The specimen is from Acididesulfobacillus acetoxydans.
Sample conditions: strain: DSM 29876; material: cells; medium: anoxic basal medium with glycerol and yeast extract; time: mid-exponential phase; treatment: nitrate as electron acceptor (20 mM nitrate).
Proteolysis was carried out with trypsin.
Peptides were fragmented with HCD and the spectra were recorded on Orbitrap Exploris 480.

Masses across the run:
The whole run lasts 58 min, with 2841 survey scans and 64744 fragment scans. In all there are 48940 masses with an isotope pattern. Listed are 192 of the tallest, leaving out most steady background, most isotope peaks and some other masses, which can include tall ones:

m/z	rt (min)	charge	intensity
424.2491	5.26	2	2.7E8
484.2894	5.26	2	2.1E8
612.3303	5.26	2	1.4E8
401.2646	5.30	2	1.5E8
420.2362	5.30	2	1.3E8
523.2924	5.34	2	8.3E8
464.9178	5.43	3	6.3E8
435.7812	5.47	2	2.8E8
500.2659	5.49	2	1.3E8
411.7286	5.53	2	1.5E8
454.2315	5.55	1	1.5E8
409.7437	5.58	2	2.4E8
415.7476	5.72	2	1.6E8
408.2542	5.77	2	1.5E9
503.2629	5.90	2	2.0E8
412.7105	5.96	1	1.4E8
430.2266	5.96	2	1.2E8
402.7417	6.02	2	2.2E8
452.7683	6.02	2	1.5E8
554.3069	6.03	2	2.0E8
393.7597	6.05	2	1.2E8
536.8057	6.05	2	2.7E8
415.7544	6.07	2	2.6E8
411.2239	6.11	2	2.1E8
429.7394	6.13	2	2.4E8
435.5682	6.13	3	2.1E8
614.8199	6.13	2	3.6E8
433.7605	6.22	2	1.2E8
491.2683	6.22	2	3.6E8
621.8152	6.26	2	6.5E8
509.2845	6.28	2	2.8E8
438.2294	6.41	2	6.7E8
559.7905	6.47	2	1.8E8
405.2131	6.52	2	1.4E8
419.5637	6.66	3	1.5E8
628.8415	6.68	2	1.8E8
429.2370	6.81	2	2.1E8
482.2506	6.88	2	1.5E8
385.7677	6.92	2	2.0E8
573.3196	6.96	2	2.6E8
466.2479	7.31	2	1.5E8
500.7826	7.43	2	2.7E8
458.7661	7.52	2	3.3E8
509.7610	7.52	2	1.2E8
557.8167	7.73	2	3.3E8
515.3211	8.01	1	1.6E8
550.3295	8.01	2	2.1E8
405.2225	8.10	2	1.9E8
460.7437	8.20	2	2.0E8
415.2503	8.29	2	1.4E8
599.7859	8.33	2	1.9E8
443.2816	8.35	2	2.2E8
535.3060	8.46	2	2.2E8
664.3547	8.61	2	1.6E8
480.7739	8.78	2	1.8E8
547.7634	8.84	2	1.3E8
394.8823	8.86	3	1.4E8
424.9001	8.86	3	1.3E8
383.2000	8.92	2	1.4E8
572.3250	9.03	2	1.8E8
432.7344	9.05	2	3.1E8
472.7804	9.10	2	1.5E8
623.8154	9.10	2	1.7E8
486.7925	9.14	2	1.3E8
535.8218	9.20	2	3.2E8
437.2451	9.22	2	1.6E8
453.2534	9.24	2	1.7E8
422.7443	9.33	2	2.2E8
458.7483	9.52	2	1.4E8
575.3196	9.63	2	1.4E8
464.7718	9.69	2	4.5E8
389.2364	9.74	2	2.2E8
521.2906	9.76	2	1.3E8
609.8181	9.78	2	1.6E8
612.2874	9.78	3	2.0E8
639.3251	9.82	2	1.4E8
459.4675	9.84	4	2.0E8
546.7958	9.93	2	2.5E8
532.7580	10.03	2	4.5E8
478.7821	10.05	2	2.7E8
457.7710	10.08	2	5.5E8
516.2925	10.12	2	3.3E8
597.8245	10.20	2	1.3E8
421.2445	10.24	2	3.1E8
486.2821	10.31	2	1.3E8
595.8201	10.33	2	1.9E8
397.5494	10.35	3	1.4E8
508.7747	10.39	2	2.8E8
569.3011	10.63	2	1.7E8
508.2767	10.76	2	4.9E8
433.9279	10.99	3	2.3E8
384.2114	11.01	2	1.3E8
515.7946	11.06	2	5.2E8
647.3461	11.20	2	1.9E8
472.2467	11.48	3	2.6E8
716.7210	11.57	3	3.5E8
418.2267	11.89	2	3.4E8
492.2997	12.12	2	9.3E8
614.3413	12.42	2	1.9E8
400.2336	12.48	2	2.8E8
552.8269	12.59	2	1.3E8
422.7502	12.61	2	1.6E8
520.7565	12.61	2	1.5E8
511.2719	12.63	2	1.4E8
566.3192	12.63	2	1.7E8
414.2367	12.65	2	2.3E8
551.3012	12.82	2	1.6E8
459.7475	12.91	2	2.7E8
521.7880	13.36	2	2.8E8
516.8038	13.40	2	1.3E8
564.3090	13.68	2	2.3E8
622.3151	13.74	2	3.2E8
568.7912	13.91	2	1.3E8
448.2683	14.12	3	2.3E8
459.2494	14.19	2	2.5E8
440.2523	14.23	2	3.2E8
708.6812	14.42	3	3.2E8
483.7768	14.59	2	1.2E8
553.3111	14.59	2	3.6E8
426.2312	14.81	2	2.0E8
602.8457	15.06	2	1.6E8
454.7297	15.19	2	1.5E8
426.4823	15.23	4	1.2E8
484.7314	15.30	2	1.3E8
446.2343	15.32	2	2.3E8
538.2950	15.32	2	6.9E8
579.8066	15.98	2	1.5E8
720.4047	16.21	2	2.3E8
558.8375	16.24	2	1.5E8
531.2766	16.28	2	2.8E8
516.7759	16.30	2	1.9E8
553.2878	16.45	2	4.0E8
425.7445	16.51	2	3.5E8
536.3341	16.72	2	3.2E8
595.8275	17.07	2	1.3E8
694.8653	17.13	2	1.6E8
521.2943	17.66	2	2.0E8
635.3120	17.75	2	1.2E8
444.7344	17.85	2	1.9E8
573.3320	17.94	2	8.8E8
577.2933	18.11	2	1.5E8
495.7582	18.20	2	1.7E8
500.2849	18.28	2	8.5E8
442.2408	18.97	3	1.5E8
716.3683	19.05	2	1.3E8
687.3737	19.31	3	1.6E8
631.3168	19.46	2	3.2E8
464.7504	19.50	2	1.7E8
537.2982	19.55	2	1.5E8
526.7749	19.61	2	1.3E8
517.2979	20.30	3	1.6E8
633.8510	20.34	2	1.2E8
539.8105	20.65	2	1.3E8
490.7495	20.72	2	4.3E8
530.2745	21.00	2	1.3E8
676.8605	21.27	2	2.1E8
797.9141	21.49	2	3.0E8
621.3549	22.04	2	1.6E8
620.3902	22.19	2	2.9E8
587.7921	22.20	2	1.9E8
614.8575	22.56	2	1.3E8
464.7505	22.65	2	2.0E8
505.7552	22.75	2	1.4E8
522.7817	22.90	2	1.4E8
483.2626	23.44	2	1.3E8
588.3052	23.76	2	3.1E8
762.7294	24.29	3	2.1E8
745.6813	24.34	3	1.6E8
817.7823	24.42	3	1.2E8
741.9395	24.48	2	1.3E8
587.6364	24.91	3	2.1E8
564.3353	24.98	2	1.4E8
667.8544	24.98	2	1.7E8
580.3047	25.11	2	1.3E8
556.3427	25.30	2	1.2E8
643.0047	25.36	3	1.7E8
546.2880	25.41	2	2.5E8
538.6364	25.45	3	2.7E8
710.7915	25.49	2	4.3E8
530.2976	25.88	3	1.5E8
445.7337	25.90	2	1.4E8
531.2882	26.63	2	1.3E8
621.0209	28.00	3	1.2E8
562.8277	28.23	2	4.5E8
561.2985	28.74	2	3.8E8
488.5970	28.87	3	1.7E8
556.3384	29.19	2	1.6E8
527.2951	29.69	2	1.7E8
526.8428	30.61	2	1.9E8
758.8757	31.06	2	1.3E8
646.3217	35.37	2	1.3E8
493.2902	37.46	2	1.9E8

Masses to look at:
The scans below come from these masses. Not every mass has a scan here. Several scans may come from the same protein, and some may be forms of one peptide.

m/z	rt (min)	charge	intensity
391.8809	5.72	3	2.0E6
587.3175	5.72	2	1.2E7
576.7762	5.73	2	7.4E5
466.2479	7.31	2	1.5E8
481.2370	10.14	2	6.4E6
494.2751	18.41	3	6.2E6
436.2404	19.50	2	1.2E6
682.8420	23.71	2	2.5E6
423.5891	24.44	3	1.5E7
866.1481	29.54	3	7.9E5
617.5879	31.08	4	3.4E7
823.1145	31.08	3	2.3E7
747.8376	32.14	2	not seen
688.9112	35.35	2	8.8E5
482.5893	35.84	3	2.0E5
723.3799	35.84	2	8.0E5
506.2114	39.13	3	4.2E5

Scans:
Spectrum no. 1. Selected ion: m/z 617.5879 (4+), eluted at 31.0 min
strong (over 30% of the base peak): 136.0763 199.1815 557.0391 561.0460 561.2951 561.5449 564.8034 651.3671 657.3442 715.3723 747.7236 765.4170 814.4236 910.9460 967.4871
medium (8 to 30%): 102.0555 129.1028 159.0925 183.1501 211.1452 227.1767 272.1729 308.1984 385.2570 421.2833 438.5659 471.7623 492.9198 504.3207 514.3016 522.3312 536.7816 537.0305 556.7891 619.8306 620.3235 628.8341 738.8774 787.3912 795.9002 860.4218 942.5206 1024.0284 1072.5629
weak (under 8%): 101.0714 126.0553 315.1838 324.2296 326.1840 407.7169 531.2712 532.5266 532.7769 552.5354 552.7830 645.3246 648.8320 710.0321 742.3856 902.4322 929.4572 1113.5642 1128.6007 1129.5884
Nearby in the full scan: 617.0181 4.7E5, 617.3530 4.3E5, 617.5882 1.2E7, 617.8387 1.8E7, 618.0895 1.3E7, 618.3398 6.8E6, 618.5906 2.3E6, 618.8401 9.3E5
Leading candidate: LLPPIITENYGQWKYHEIPR [secure]
Assigned peaks: 101.0714 immonium Q, 102.0555 immonium E, 136.0763 immonium Y, 159.0925 immonium W, 183.1501 int(LP-CO), 199.1815 a2, 211.1452 int(LP), 227.1767 b2, 272.1729 y2, 308.1984 int(LPP), 315.1838 int(WK), 324.2296 b3, 326.1840 y5²⁺, 385.2570 y3, 407.7169 y6²⁺, 421.2833 b4, 438.5659 y10³⁺, 471.7623 y7²⁺, 492.9198 y11³⁺, 514.3016 y4, 522.3312 int(PPIIT), 536.7816 y17⁴⁺, 537.0305 y17⁴⁺+i, 561.0460 y18⁴⁺, 561.2951 y18⁴⁺+i, 561.5449 y18⁴⁺+2i, 564.8034 y8²⁺, 619.8306 y9-H2O²⁺, 620.3235 y9-NH3²⁺, 628.8341 y9²⁺, 645.3246 y15³⁺, 648.8320 y10-NH3²⁺, 651.3671 y5, 657.3442 y10²⁺, 715.3723 y17³⁺, 738.8774 y11²⁺, 747.7236 y18³⁺, 787.3912 y12-NH3²⁺, 795.9002 y12²⁺, 814.4236 y6, 860.4218 y13²⁺, 902.4322 y14-NH3²⁺, 910.9460 y14²⁺, 942.5206 y7, 967.4871 y15²⁺, 1024.0284 y16²⁺, 1072.5629 y17²⁺, 1128.6007 y8

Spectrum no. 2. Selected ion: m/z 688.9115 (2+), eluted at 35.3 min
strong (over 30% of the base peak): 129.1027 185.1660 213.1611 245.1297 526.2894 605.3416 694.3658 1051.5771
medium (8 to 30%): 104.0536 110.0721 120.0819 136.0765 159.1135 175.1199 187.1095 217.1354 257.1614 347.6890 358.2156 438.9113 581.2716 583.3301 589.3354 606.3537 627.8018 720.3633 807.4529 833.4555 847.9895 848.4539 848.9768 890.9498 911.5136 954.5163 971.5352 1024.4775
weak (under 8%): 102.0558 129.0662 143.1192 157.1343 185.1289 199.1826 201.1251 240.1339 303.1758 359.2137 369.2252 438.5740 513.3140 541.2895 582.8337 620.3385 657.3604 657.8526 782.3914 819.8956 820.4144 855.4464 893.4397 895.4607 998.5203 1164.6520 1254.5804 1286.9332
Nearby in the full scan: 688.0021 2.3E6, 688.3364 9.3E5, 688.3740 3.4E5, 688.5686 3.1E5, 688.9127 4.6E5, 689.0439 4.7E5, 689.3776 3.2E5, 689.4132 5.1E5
Leading candidate: LVIPFLPNNPPR [secure]
Assigned peaks: 120.0819 immonium F, 175.1199 y1, 185.1660 a2, 213.1611 b2, 217.1354 int(PF-CO), 245.1297 int(PF), 347.6890 y6²⁺, 358.2156 int(IPF), 369.2252 y3, 526.2894 y9²⁺, 582.8337 y10²⁺, 583.3301 y10²⁺+i, 694.3658 y6, 807.4529 y7, 954.5163 y8, 1051.5771 y9, 1164.6520 y10

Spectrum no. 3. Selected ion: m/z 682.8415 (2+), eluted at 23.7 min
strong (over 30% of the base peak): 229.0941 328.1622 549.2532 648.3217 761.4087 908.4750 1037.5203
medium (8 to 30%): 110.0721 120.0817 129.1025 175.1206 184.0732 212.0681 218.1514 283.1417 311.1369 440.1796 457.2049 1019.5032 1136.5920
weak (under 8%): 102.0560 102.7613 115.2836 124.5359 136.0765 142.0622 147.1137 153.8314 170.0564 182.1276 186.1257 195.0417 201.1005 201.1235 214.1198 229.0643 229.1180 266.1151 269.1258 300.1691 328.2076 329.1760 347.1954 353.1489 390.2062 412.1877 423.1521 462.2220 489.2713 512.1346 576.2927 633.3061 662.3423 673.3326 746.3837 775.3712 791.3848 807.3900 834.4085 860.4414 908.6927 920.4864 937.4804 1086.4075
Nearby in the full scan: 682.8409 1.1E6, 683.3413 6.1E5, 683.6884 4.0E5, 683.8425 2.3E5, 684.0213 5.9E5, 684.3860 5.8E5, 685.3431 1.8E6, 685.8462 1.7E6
Leading candidate: NNVEFLVSDEAK [secure]
Assigned peaks: 102.0560 immonium E, 120.0817 immonium F, 129.1025 y1-H2O, 147.1137 y1, 186.1257 int(NV-CO), 201.1005 a2, 201.1235 y2-NH3, 212.0681 b2-NH3, 214.1198 int(NV), 218.1514 y2, 229.0941 b2, 229.1180 int(VE), 300.1691 a3, 311.1369 b3-NH3, 328.1622 b3, 347.1954 y3, 390.2062 int(EFL), 440.1796 b4-NH3, 457.2049 b4, 462.2220 y4, 489.2713 int(VEFL), 549.2532 y5, 648.3217 y6, 761.4087 y7, 908.4750 y8, 1019.5032 y9-H2O, 1037.5203 y9, 1136.5920 y10

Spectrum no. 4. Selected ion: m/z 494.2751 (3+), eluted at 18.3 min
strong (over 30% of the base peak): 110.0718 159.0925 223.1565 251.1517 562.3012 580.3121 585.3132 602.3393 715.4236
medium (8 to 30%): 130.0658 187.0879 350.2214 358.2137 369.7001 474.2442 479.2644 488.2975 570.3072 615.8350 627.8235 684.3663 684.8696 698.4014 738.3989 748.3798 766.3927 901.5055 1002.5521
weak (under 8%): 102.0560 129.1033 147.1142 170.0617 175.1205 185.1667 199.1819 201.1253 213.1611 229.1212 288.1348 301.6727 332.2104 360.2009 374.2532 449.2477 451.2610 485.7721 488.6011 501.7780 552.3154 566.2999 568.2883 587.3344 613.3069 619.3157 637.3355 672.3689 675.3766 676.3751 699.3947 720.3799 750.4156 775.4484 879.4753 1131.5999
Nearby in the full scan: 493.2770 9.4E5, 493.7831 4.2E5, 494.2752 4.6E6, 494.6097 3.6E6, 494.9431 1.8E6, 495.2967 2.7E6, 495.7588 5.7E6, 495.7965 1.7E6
Leading candidate: HIVETWLNNARK [secure]
Assigned peaks: 102.0560 immonium E, 110.0718 immonium H, 129.1033 y1-H2O, 147.1142 y1, 159.0925 immonium W, 185.1667 int(IV-CO), 201.1253 int(VE-CO), 213.1611 int(IV), 223.1565 a2, 229.1212 int(VE), 251.1517 b2, 288.1348 int(TW), 301.6727 y5²⁺, 332.2104 b3-H2O, 350.2214 b3, 358.2137 y6²⁺, 374.2532 y3, 451.2610 y7²⁺, 479.2644 b4, 488.2975 y4, 488.6011 precursor-NH3³⁺, 501.7780 y8²⁺, 552.3154 a5, 562.3012 b5-H2O, 566.2999 y9²⁺, 580.3121 b5, 585.3132 y5-NH3, 602.3393 y5, 615.8350 y10²⁺, 672.3689 y11²⁺, 698.4014 y6-NH3, 715.4236 y6, 738.3989 a6, 748.3798 b6-H2O, 766.3927 b6, 879.4753 b7, 901.5055 y7, 1002.5521 y8, 1131.5999 y9

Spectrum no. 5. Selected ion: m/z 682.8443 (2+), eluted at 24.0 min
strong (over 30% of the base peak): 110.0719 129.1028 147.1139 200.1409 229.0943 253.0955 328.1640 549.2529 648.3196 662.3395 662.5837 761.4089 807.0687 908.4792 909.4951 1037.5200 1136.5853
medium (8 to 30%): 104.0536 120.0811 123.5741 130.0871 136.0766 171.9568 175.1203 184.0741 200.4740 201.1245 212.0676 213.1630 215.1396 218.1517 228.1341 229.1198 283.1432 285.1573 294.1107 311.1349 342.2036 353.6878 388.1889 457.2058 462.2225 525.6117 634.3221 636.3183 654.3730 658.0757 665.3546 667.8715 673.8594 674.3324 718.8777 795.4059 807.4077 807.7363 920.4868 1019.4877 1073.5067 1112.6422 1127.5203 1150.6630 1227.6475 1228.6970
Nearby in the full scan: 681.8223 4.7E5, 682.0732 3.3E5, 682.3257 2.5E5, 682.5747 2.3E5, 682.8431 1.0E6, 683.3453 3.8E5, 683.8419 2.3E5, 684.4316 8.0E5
Same precursor as scan 3 and at about the same time. Recurring here: scan 3's y2, y4, y5, y6, y7, y8, y9 and y10.
Leading candidate: NNVEFLVSDEAK [secure]
Assigned peaks: 120.0811 immonium F, 129.1028 y1-H2O, 130.0871 y1-NH3, 147.1139 y1, 200.1409 y2-H2O, 201.1245 y2-NH3, 212.0676 b2-NH3, 213.1630 int(LV), 218.1517 y2, 229.0943 b2, 229.1198 int(VE), 311.1349 b3-NH3, 328.1640 b3, 457.2058 b4, 462.2225 y4, 549.2529 y5, 648.3196 y6, 674.3324 precursor-NH3²⁺, 761.4089 y7, 908.4792 y8, 1037.5200 y9, 1136.5853 y10

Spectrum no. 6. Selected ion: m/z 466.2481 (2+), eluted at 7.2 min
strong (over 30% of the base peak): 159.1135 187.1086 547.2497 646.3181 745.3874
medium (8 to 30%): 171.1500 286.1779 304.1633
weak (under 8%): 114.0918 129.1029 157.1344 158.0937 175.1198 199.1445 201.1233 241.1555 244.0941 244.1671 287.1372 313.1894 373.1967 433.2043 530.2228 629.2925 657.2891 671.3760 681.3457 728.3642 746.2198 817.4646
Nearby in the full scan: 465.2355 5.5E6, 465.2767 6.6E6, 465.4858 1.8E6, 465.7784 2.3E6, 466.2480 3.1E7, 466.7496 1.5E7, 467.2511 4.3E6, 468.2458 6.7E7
Leading candidate: SVVVNEER [secure]
Assigned peaks: 158.0937 y1-NH3, 159.1135 a2, 171.1500 int(VV-CO), 175.1198 y1, 187.1086 b2, 199.1445 int(VV), 244.0941 int(NE), 286.1779 b3, 287.1372 y2-NH3, 304.1633 y2, 313.1894 int(VVN), 373.1967 y6²⁺, 433.2043 y3, 530.2228 y4-NH3, 547.2497 y4, 629.2925 y5-NH3, 646.3181 y5, 728.3642 y6-NH3, 745.3874 y6

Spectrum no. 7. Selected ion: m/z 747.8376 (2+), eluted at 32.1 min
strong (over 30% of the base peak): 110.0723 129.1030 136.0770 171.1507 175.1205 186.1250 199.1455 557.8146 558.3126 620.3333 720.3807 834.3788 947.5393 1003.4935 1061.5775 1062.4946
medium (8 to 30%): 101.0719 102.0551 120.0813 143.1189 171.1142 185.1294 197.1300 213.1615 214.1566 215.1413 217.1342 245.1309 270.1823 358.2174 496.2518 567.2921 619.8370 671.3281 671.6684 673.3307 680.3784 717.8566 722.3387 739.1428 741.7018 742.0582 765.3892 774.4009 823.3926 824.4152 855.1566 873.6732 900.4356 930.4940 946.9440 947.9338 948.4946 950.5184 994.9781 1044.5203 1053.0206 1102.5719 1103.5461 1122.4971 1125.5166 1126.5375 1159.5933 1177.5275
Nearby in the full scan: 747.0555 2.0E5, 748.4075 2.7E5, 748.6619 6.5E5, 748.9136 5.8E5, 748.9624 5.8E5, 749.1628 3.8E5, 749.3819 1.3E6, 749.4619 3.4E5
Leading candidate: AVM[Oxidation]DDLYEYFGR [probable]
Assigned peaks: 102.0551 immonium E, 120.0813 immonium F, 136.0770 immonium Y, 143.1189 a2, 171.1142 b2, 175.1205 y1, 671.3281 y5, 834.3788 y6, 1062.4946 y8, 1177.5275 y9

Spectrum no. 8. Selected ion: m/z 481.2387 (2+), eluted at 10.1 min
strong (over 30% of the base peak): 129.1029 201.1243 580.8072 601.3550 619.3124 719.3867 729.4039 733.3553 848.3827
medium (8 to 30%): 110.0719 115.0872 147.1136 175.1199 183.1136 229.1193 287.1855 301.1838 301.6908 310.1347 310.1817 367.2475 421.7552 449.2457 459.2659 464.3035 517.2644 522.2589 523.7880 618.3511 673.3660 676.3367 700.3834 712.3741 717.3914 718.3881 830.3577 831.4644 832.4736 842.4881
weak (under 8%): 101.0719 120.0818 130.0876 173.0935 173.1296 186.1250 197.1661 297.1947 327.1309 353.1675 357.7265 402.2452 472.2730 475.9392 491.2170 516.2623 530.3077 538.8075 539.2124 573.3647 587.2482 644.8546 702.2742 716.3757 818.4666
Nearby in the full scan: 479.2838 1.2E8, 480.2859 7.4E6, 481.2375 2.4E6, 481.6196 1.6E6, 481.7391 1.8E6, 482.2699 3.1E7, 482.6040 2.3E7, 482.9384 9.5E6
Leading candidate: IDGGPPDYK [secure]
Assigned peaks: 129.1029 y1-H2O, 130.0876 y1-NH3, 147.1136 y1, 201.1243 a2, 229.1193 b2, 310.1817 y2, 327.1309 int(DGGP), 522.2589 y4, 619.3124 y5, 676.3367 y6, 733.3553 y7, 848.3827 y8
Likely interfering peptide: RPLPHLQAQQVR (3+, m/z 481.62): 175.1199 y1, 367.2475 b3, 402.2452 y3, 464.3035 b4, 530.3077 y4, 729.4039 y6, 842.4881 y7

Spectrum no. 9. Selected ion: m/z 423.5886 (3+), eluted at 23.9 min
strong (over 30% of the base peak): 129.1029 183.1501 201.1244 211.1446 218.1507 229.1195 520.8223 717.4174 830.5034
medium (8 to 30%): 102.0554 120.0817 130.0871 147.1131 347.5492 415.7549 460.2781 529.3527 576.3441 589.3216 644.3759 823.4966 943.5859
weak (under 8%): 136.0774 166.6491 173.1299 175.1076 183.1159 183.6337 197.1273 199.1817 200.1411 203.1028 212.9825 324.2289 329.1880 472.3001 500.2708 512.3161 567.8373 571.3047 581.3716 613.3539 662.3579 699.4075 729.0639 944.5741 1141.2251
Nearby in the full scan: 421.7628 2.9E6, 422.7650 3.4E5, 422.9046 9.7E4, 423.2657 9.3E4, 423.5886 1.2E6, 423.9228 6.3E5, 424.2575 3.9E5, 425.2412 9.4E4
Leading candidate: VEPLIKELEAK [secure]
Assigned peaks: 102.0554 immonium E, 129.1029 y1-H2O, 130.0871 y1-NH3, 147.1131 y1, 183.1501 int(PL-CO), 200.1411 y2-H2O, 201.1244 a2, 211.1446 int(PL), 218.1507 y2, 229.1195 b2, 324.2289 int(PLI), 347.5492 y9³⁺, 415.7549 y7²⁺, 460.2781 y4, 472.3001 y8²⁺, 500.2708 int(KELE), 520.8223 y9²⁺, 576.3441 y10-H2O²⁺, 581.3716 int(PLIKE), 589.3216 y5, 699.4075 y6-H2O, 717.4174 y6, 830.5034 y7, 943.5859 y8

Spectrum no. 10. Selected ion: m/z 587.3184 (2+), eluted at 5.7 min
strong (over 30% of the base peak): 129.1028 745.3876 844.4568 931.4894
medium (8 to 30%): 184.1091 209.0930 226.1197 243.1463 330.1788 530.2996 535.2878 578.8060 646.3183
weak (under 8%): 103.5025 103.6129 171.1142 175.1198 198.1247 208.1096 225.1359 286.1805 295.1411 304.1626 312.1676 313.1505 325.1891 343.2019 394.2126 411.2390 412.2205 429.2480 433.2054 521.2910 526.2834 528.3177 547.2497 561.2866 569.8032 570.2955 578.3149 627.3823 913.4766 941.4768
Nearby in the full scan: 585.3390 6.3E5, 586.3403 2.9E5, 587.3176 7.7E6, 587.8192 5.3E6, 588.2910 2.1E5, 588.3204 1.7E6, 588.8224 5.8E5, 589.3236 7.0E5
Relative to scan 6, this peptide measures about 242.14 Da heavier. The peaks in common include scan 6's y1, y2, y3, y4, y5 and y6. Shifted by that mass: that scan's b2 to 429.2480 (b4 here), b3 to 528.3177 (b5 here).
Leading candidate: NKSVVVNEER [secure]
Assigned peaks: 175.1198 y1, 225.1359 b2-H2O, 226.1197 b2-NH3, 243.1463 b2, 304.1626 y2, 312.1676 b3-H2O, 313.1505 b3-NH3, 330.1788 b3, 411.2390 b4-H2O, 412.2205 b4-NH3, 429.2480 b4, 433.2054 y3, 521.2910 y9-H2O²⁺, 528.3177 b5, 530.2996 y9²⁺, 547.2497 y4, 578.3149 precursor-H2O²⁺, 578.8060 precursor-NH3²⁺, 627.3823 b6, 646.3183 y5, 745.3876 y6, 844.4568 y7, 913.4766 y8-H2O, 931.4894 y8

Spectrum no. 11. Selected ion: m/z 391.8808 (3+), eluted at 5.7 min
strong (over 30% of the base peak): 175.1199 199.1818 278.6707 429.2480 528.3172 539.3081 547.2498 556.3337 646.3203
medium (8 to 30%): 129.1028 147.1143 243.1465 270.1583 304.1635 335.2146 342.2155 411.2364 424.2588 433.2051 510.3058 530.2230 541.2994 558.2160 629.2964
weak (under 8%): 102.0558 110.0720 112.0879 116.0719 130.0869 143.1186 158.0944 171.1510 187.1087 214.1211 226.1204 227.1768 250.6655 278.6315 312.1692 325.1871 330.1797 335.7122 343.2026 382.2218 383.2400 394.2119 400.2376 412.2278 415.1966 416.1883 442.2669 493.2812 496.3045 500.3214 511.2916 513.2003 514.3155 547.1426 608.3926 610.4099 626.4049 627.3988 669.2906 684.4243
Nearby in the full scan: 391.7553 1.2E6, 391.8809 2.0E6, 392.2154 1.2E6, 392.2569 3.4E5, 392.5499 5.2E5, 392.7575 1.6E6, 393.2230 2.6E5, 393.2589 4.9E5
Same neutral mass as scan 10, at another charge and at about the same time. The peaks in common include that scan's b3, b4, b5, y1, y2, y3, y4 and y5.
Leading candidate: NKSVVVNEER [secure]
Assigned peaks: 102.0558 immonium E, 112.0879 immonium R-NH3, 158.0944 y1-NH3, 175.1199 y1, 187.1087 int(SV), 214.1211 int(VN), 226.1204 b2-NH3, 243.1465 b2, 304.1635 y2, 312.1692 b3-H2O, 330.1797 b3, 411.2364 b4-H2O, 415.1966 y3-H2O, 429.2480 b4, 433.2051 y3, 500.3214 a5, 510.3058 b5-H2O, 511.2916 b5-NH3, 528.3172 b5, 530.2230 y4-NH3, 547.2498 y4, 629.2964 y5-NH3, 646.3203 y5

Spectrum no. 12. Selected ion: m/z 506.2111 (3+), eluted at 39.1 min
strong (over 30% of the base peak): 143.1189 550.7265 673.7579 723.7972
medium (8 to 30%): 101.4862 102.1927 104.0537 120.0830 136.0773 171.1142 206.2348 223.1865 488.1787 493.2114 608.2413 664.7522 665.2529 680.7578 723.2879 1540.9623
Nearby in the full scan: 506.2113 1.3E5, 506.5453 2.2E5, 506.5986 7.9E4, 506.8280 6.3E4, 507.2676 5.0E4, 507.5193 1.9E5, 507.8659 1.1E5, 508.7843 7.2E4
Leading candidate: AVMDDLYEYFGR, carrying a calcium ion in place of two protons (+37.947 Da) at an undetermined site [uncertain]
Assigned peaks: 104.0537 immonium M, 120.0830 immonium F, 136.0773 immonium Y, 143.1189 a2, 171.1142 b2, 493.2114 y7²⁺, 550.7265 y8²⁺, 608.2413 y9²⁺, 664.7522 y10-H2O²⁺, 665.2529 y10-NH3²⁺, 673.7579 y10²⁺, 723.2879 y11²⁺

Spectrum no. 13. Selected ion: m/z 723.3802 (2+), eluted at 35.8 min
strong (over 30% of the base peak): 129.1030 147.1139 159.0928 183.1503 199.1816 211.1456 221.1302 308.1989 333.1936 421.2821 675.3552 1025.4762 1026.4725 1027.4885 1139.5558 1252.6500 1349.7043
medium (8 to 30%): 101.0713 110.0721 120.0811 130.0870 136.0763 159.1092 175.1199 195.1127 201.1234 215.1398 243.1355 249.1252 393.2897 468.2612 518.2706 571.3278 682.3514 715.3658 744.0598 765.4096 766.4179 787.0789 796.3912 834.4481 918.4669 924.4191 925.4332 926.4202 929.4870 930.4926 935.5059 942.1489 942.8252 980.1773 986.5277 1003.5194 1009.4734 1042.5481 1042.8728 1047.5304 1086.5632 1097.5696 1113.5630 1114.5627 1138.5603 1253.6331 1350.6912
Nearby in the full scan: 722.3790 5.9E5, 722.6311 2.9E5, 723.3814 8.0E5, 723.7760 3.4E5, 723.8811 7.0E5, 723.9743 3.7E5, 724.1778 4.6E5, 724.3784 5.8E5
Leading candidate: PPIITENYGQWK [secure]
Assigned peaks: 101.0713 immonium Q, 129.1030 y1-H2O, 130.0870 y1-NH3, 136.0763 immonium Y, 147.1139 y1, 159.0928 immonium W, 195.1127 b2, 308.1989 b3, 333.1936 y2, 393.2897 a4, 421.2821 b4, 518.2706 y4, 765.4096 b7, 924.4191 y7, 1025.4762 y8, 1113.5630 b10, 1138.5603 y9

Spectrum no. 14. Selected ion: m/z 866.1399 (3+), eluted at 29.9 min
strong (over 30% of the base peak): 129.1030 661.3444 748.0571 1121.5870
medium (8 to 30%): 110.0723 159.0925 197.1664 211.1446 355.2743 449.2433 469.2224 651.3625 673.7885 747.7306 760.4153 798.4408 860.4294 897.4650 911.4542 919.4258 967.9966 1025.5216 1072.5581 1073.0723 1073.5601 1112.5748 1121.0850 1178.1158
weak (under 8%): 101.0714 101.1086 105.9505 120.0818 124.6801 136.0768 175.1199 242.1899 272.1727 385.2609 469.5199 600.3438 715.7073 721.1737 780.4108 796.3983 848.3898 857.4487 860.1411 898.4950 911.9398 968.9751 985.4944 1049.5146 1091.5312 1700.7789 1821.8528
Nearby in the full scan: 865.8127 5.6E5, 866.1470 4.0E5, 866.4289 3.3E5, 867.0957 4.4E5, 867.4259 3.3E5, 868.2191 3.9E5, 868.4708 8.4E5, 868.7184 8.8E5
Leading candidate: KLLPPIITEN[Deamidated]YGQWKYHEIPR [uncertain]; else KLLPPIITENYGQ[Deamidated]WKYHEIPR [outside chance]
Assigned peaks, taking the likeliest candidate: 101.0714 immonium Q, 101.1086 a1, 110.0723 immonium H, 136.0768 immonium Y, 159.0925 immonium W, 175.1199 y1, 242.1899 b2, 272.1727 y2, 355.2743 b3, 385.2609 y3, 651.3625 y5, 748.0571 y18³⁺, 796.3983 y12²⁺, 860.1411 precursor-H2O³⁺, 911.4542 y14²⁺, 967.9966 y15²⁺, 1073.0723 y17²⁺, 1112.5748 y18-H2O²⁺, 1121.5870 y18²⁺, 1178.1158 y19²⁺, 1821.8528 y14

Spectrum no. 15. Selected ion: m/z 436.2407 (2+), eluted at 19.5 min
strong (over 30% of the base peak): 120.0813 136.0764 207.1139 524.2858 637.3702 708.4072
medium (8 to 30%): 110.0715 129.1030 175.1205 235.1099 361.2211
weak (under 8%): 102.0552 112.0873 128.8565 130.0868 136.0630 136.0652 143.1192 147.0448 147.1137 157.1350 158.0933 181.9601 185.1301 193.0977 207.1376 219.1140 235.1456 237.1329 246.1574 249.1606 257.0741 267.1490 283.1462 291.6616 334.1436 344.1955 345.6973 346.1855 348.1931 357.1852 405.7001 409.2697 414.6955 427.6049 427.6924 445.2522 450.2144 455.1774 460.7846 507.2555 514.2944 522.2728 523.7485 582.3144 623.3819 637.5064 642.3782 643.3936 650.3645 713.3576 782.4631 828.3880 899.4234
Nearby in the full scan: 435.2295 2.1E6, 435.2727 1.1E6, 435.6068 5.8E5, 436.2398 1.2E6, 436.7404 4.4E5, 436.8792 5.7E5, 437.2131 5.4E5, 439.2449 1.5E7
Leading candidate: YALYSVR [secure]
Assigned peaks: 112.0873 immonium R-NH3, 136.0764 immonium Y, 157.1350 int(AL-CO), 158.0933 y1-NH3, 175.1205 y1, 185.1301 int(AL), 207.1139 a2, 235.1099 b2, 344.1955 y3-NH3, 348.1931 b3, 361.2211 y3, 507.2555 y4-NH3, 524.2858 y4, 637.3702 y5, 708.4072 y6

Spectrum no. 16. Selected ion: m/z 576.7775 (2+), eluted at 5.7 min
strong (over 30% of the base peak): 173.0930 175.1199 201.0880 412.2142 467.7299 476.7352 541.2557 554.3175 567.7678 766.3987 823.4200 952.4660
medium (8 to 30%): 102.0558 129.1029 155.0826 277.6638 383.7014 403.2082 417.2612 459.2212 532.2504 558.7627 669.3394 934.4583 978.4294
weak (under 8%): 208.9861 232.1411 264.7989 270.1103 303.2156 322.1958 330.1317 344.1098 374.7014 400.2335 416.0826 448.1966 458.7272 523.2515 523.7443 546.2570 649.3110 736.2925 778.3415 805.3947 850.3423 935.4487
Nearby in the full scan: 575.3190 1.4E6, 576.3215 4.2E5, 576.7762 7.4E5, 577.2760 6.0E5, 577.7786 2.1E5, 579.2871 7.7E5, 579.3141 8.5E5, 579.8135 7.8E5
Leading candidate: AEEGPDHNKR [secure]
Assigned peaks: 102.0558 immonium E, 155.0826 int(GP), 173.0930 a2, 175.1199 y1, 201.0880 b2, 270.1103 int(GPD), 303.2156 y2, 330.1317 b3, 374.7014 y6-H2O²⁺, 383.7014 y6²⁺, 400.2335 y3-NH3, 403.2082 y7-H2O²⁺, 412.2142 y7²⁺, 417.2612 y3, 467.7299 y8-H2O²⁺, 476.7352 y8²⁺, 532.2504 y9-H2O²⁺, 541.2557 y9²⁺, 554.3175 y4, 567.7678 precursor-H2O²⁺, 669.3394 y5, 736.2925 b7, 766.3987 y6, 823.4200 y7, 850.3423 b8, 934.4583 y8-H2O, 952.4660 y8, 978.4294 b9

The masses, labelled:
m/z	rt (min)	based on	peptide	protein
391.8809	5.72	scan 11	NKSVVVNEER	Sulfite reductase (NADPH) (A0A8S0X3E4)
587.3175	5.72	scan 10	NKSVVVNEER	Sulfite reductase (NADPH) (A0A8S0X3E4)
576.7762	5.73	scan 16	AEEGPDHNKR	rnc
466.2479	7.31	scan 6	SVVVNEER	Sulfite reductase (NADPH) (A0A8S0X3E4)
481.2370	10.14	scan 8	IDGGPPDYK	Sulfite reductase (NADPH) (A0A8S0X3E4)
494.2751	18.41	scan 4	HIVETWLNNARK	Sulfite reductase (NADPH) (A0A8S0X3E4)
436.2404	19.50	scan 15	YALYSVR	Sulfite reductase (NADPH) (A0A8S0X3E4)
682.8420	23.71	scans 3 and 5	NNVEFLVSDEAK	Sulfite reductase (NADPH) (A0A8S0X3E4)
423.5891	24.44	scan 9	VEPLIKELEAK	Sulfite reductase (NADPH) (A0A8S0X3E4)
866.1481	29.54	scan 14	KLLPPIITEN[Deamidated]YGQWKYHEIPR (only a guess)	Sulfite reductase (NADPH) (A0A8S0X3E4), if the peptide is right
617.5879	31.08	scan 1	LLPPIITENYGQWKYHEIPR	Sulfite reductase (NADPH) (A0A8S0X3E4)
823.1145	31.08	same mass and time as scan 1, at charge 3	LLPPIITENYGQWKYHEIPR	Sulfite reductase (NADPH) (A0A8S0X3E4)
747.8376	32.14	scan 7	AVM[Oxidation]DDLYEYFGR	Sulfite reductase (NADPH) (A0A8S0X3E4)
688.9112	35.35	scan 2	LVIPFLPNNPPR	Sulfite reductase (NADPH) (A0A8S0X3E4)
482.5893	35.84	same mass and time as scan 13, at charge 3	PPIITENYGQWK	Sulfite reductase (NADPH) (A0A8S0X3E4)
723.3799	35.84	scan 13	PPIITENYGQWK	Sulfite reductase (NADPH) (A0A8S0X3E4)
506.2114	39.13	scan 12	AVMDDLYEYFGR and a calcium ion in place of two protons (+37.947 Da), position not fixed by the fragments (only a guess)	Sulfite reductase (NADPH) (A0A8S0X3E4), if the peptide is right

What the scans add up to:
- Scans 1, 2, 3, 4, 5, 6, 7, 8, 9, 10, 11, 13 and 15: 11 peptides of Sulfite reductase (NADPH) (DEACI_0669, A0A8S0X3E4). These scans cover residues 4-12, 14-33, 45-51, 84-106, 142-153, 220-229, 273-284 and 294-305 of its 352 residues. Scans 12 and 14 may belong here too.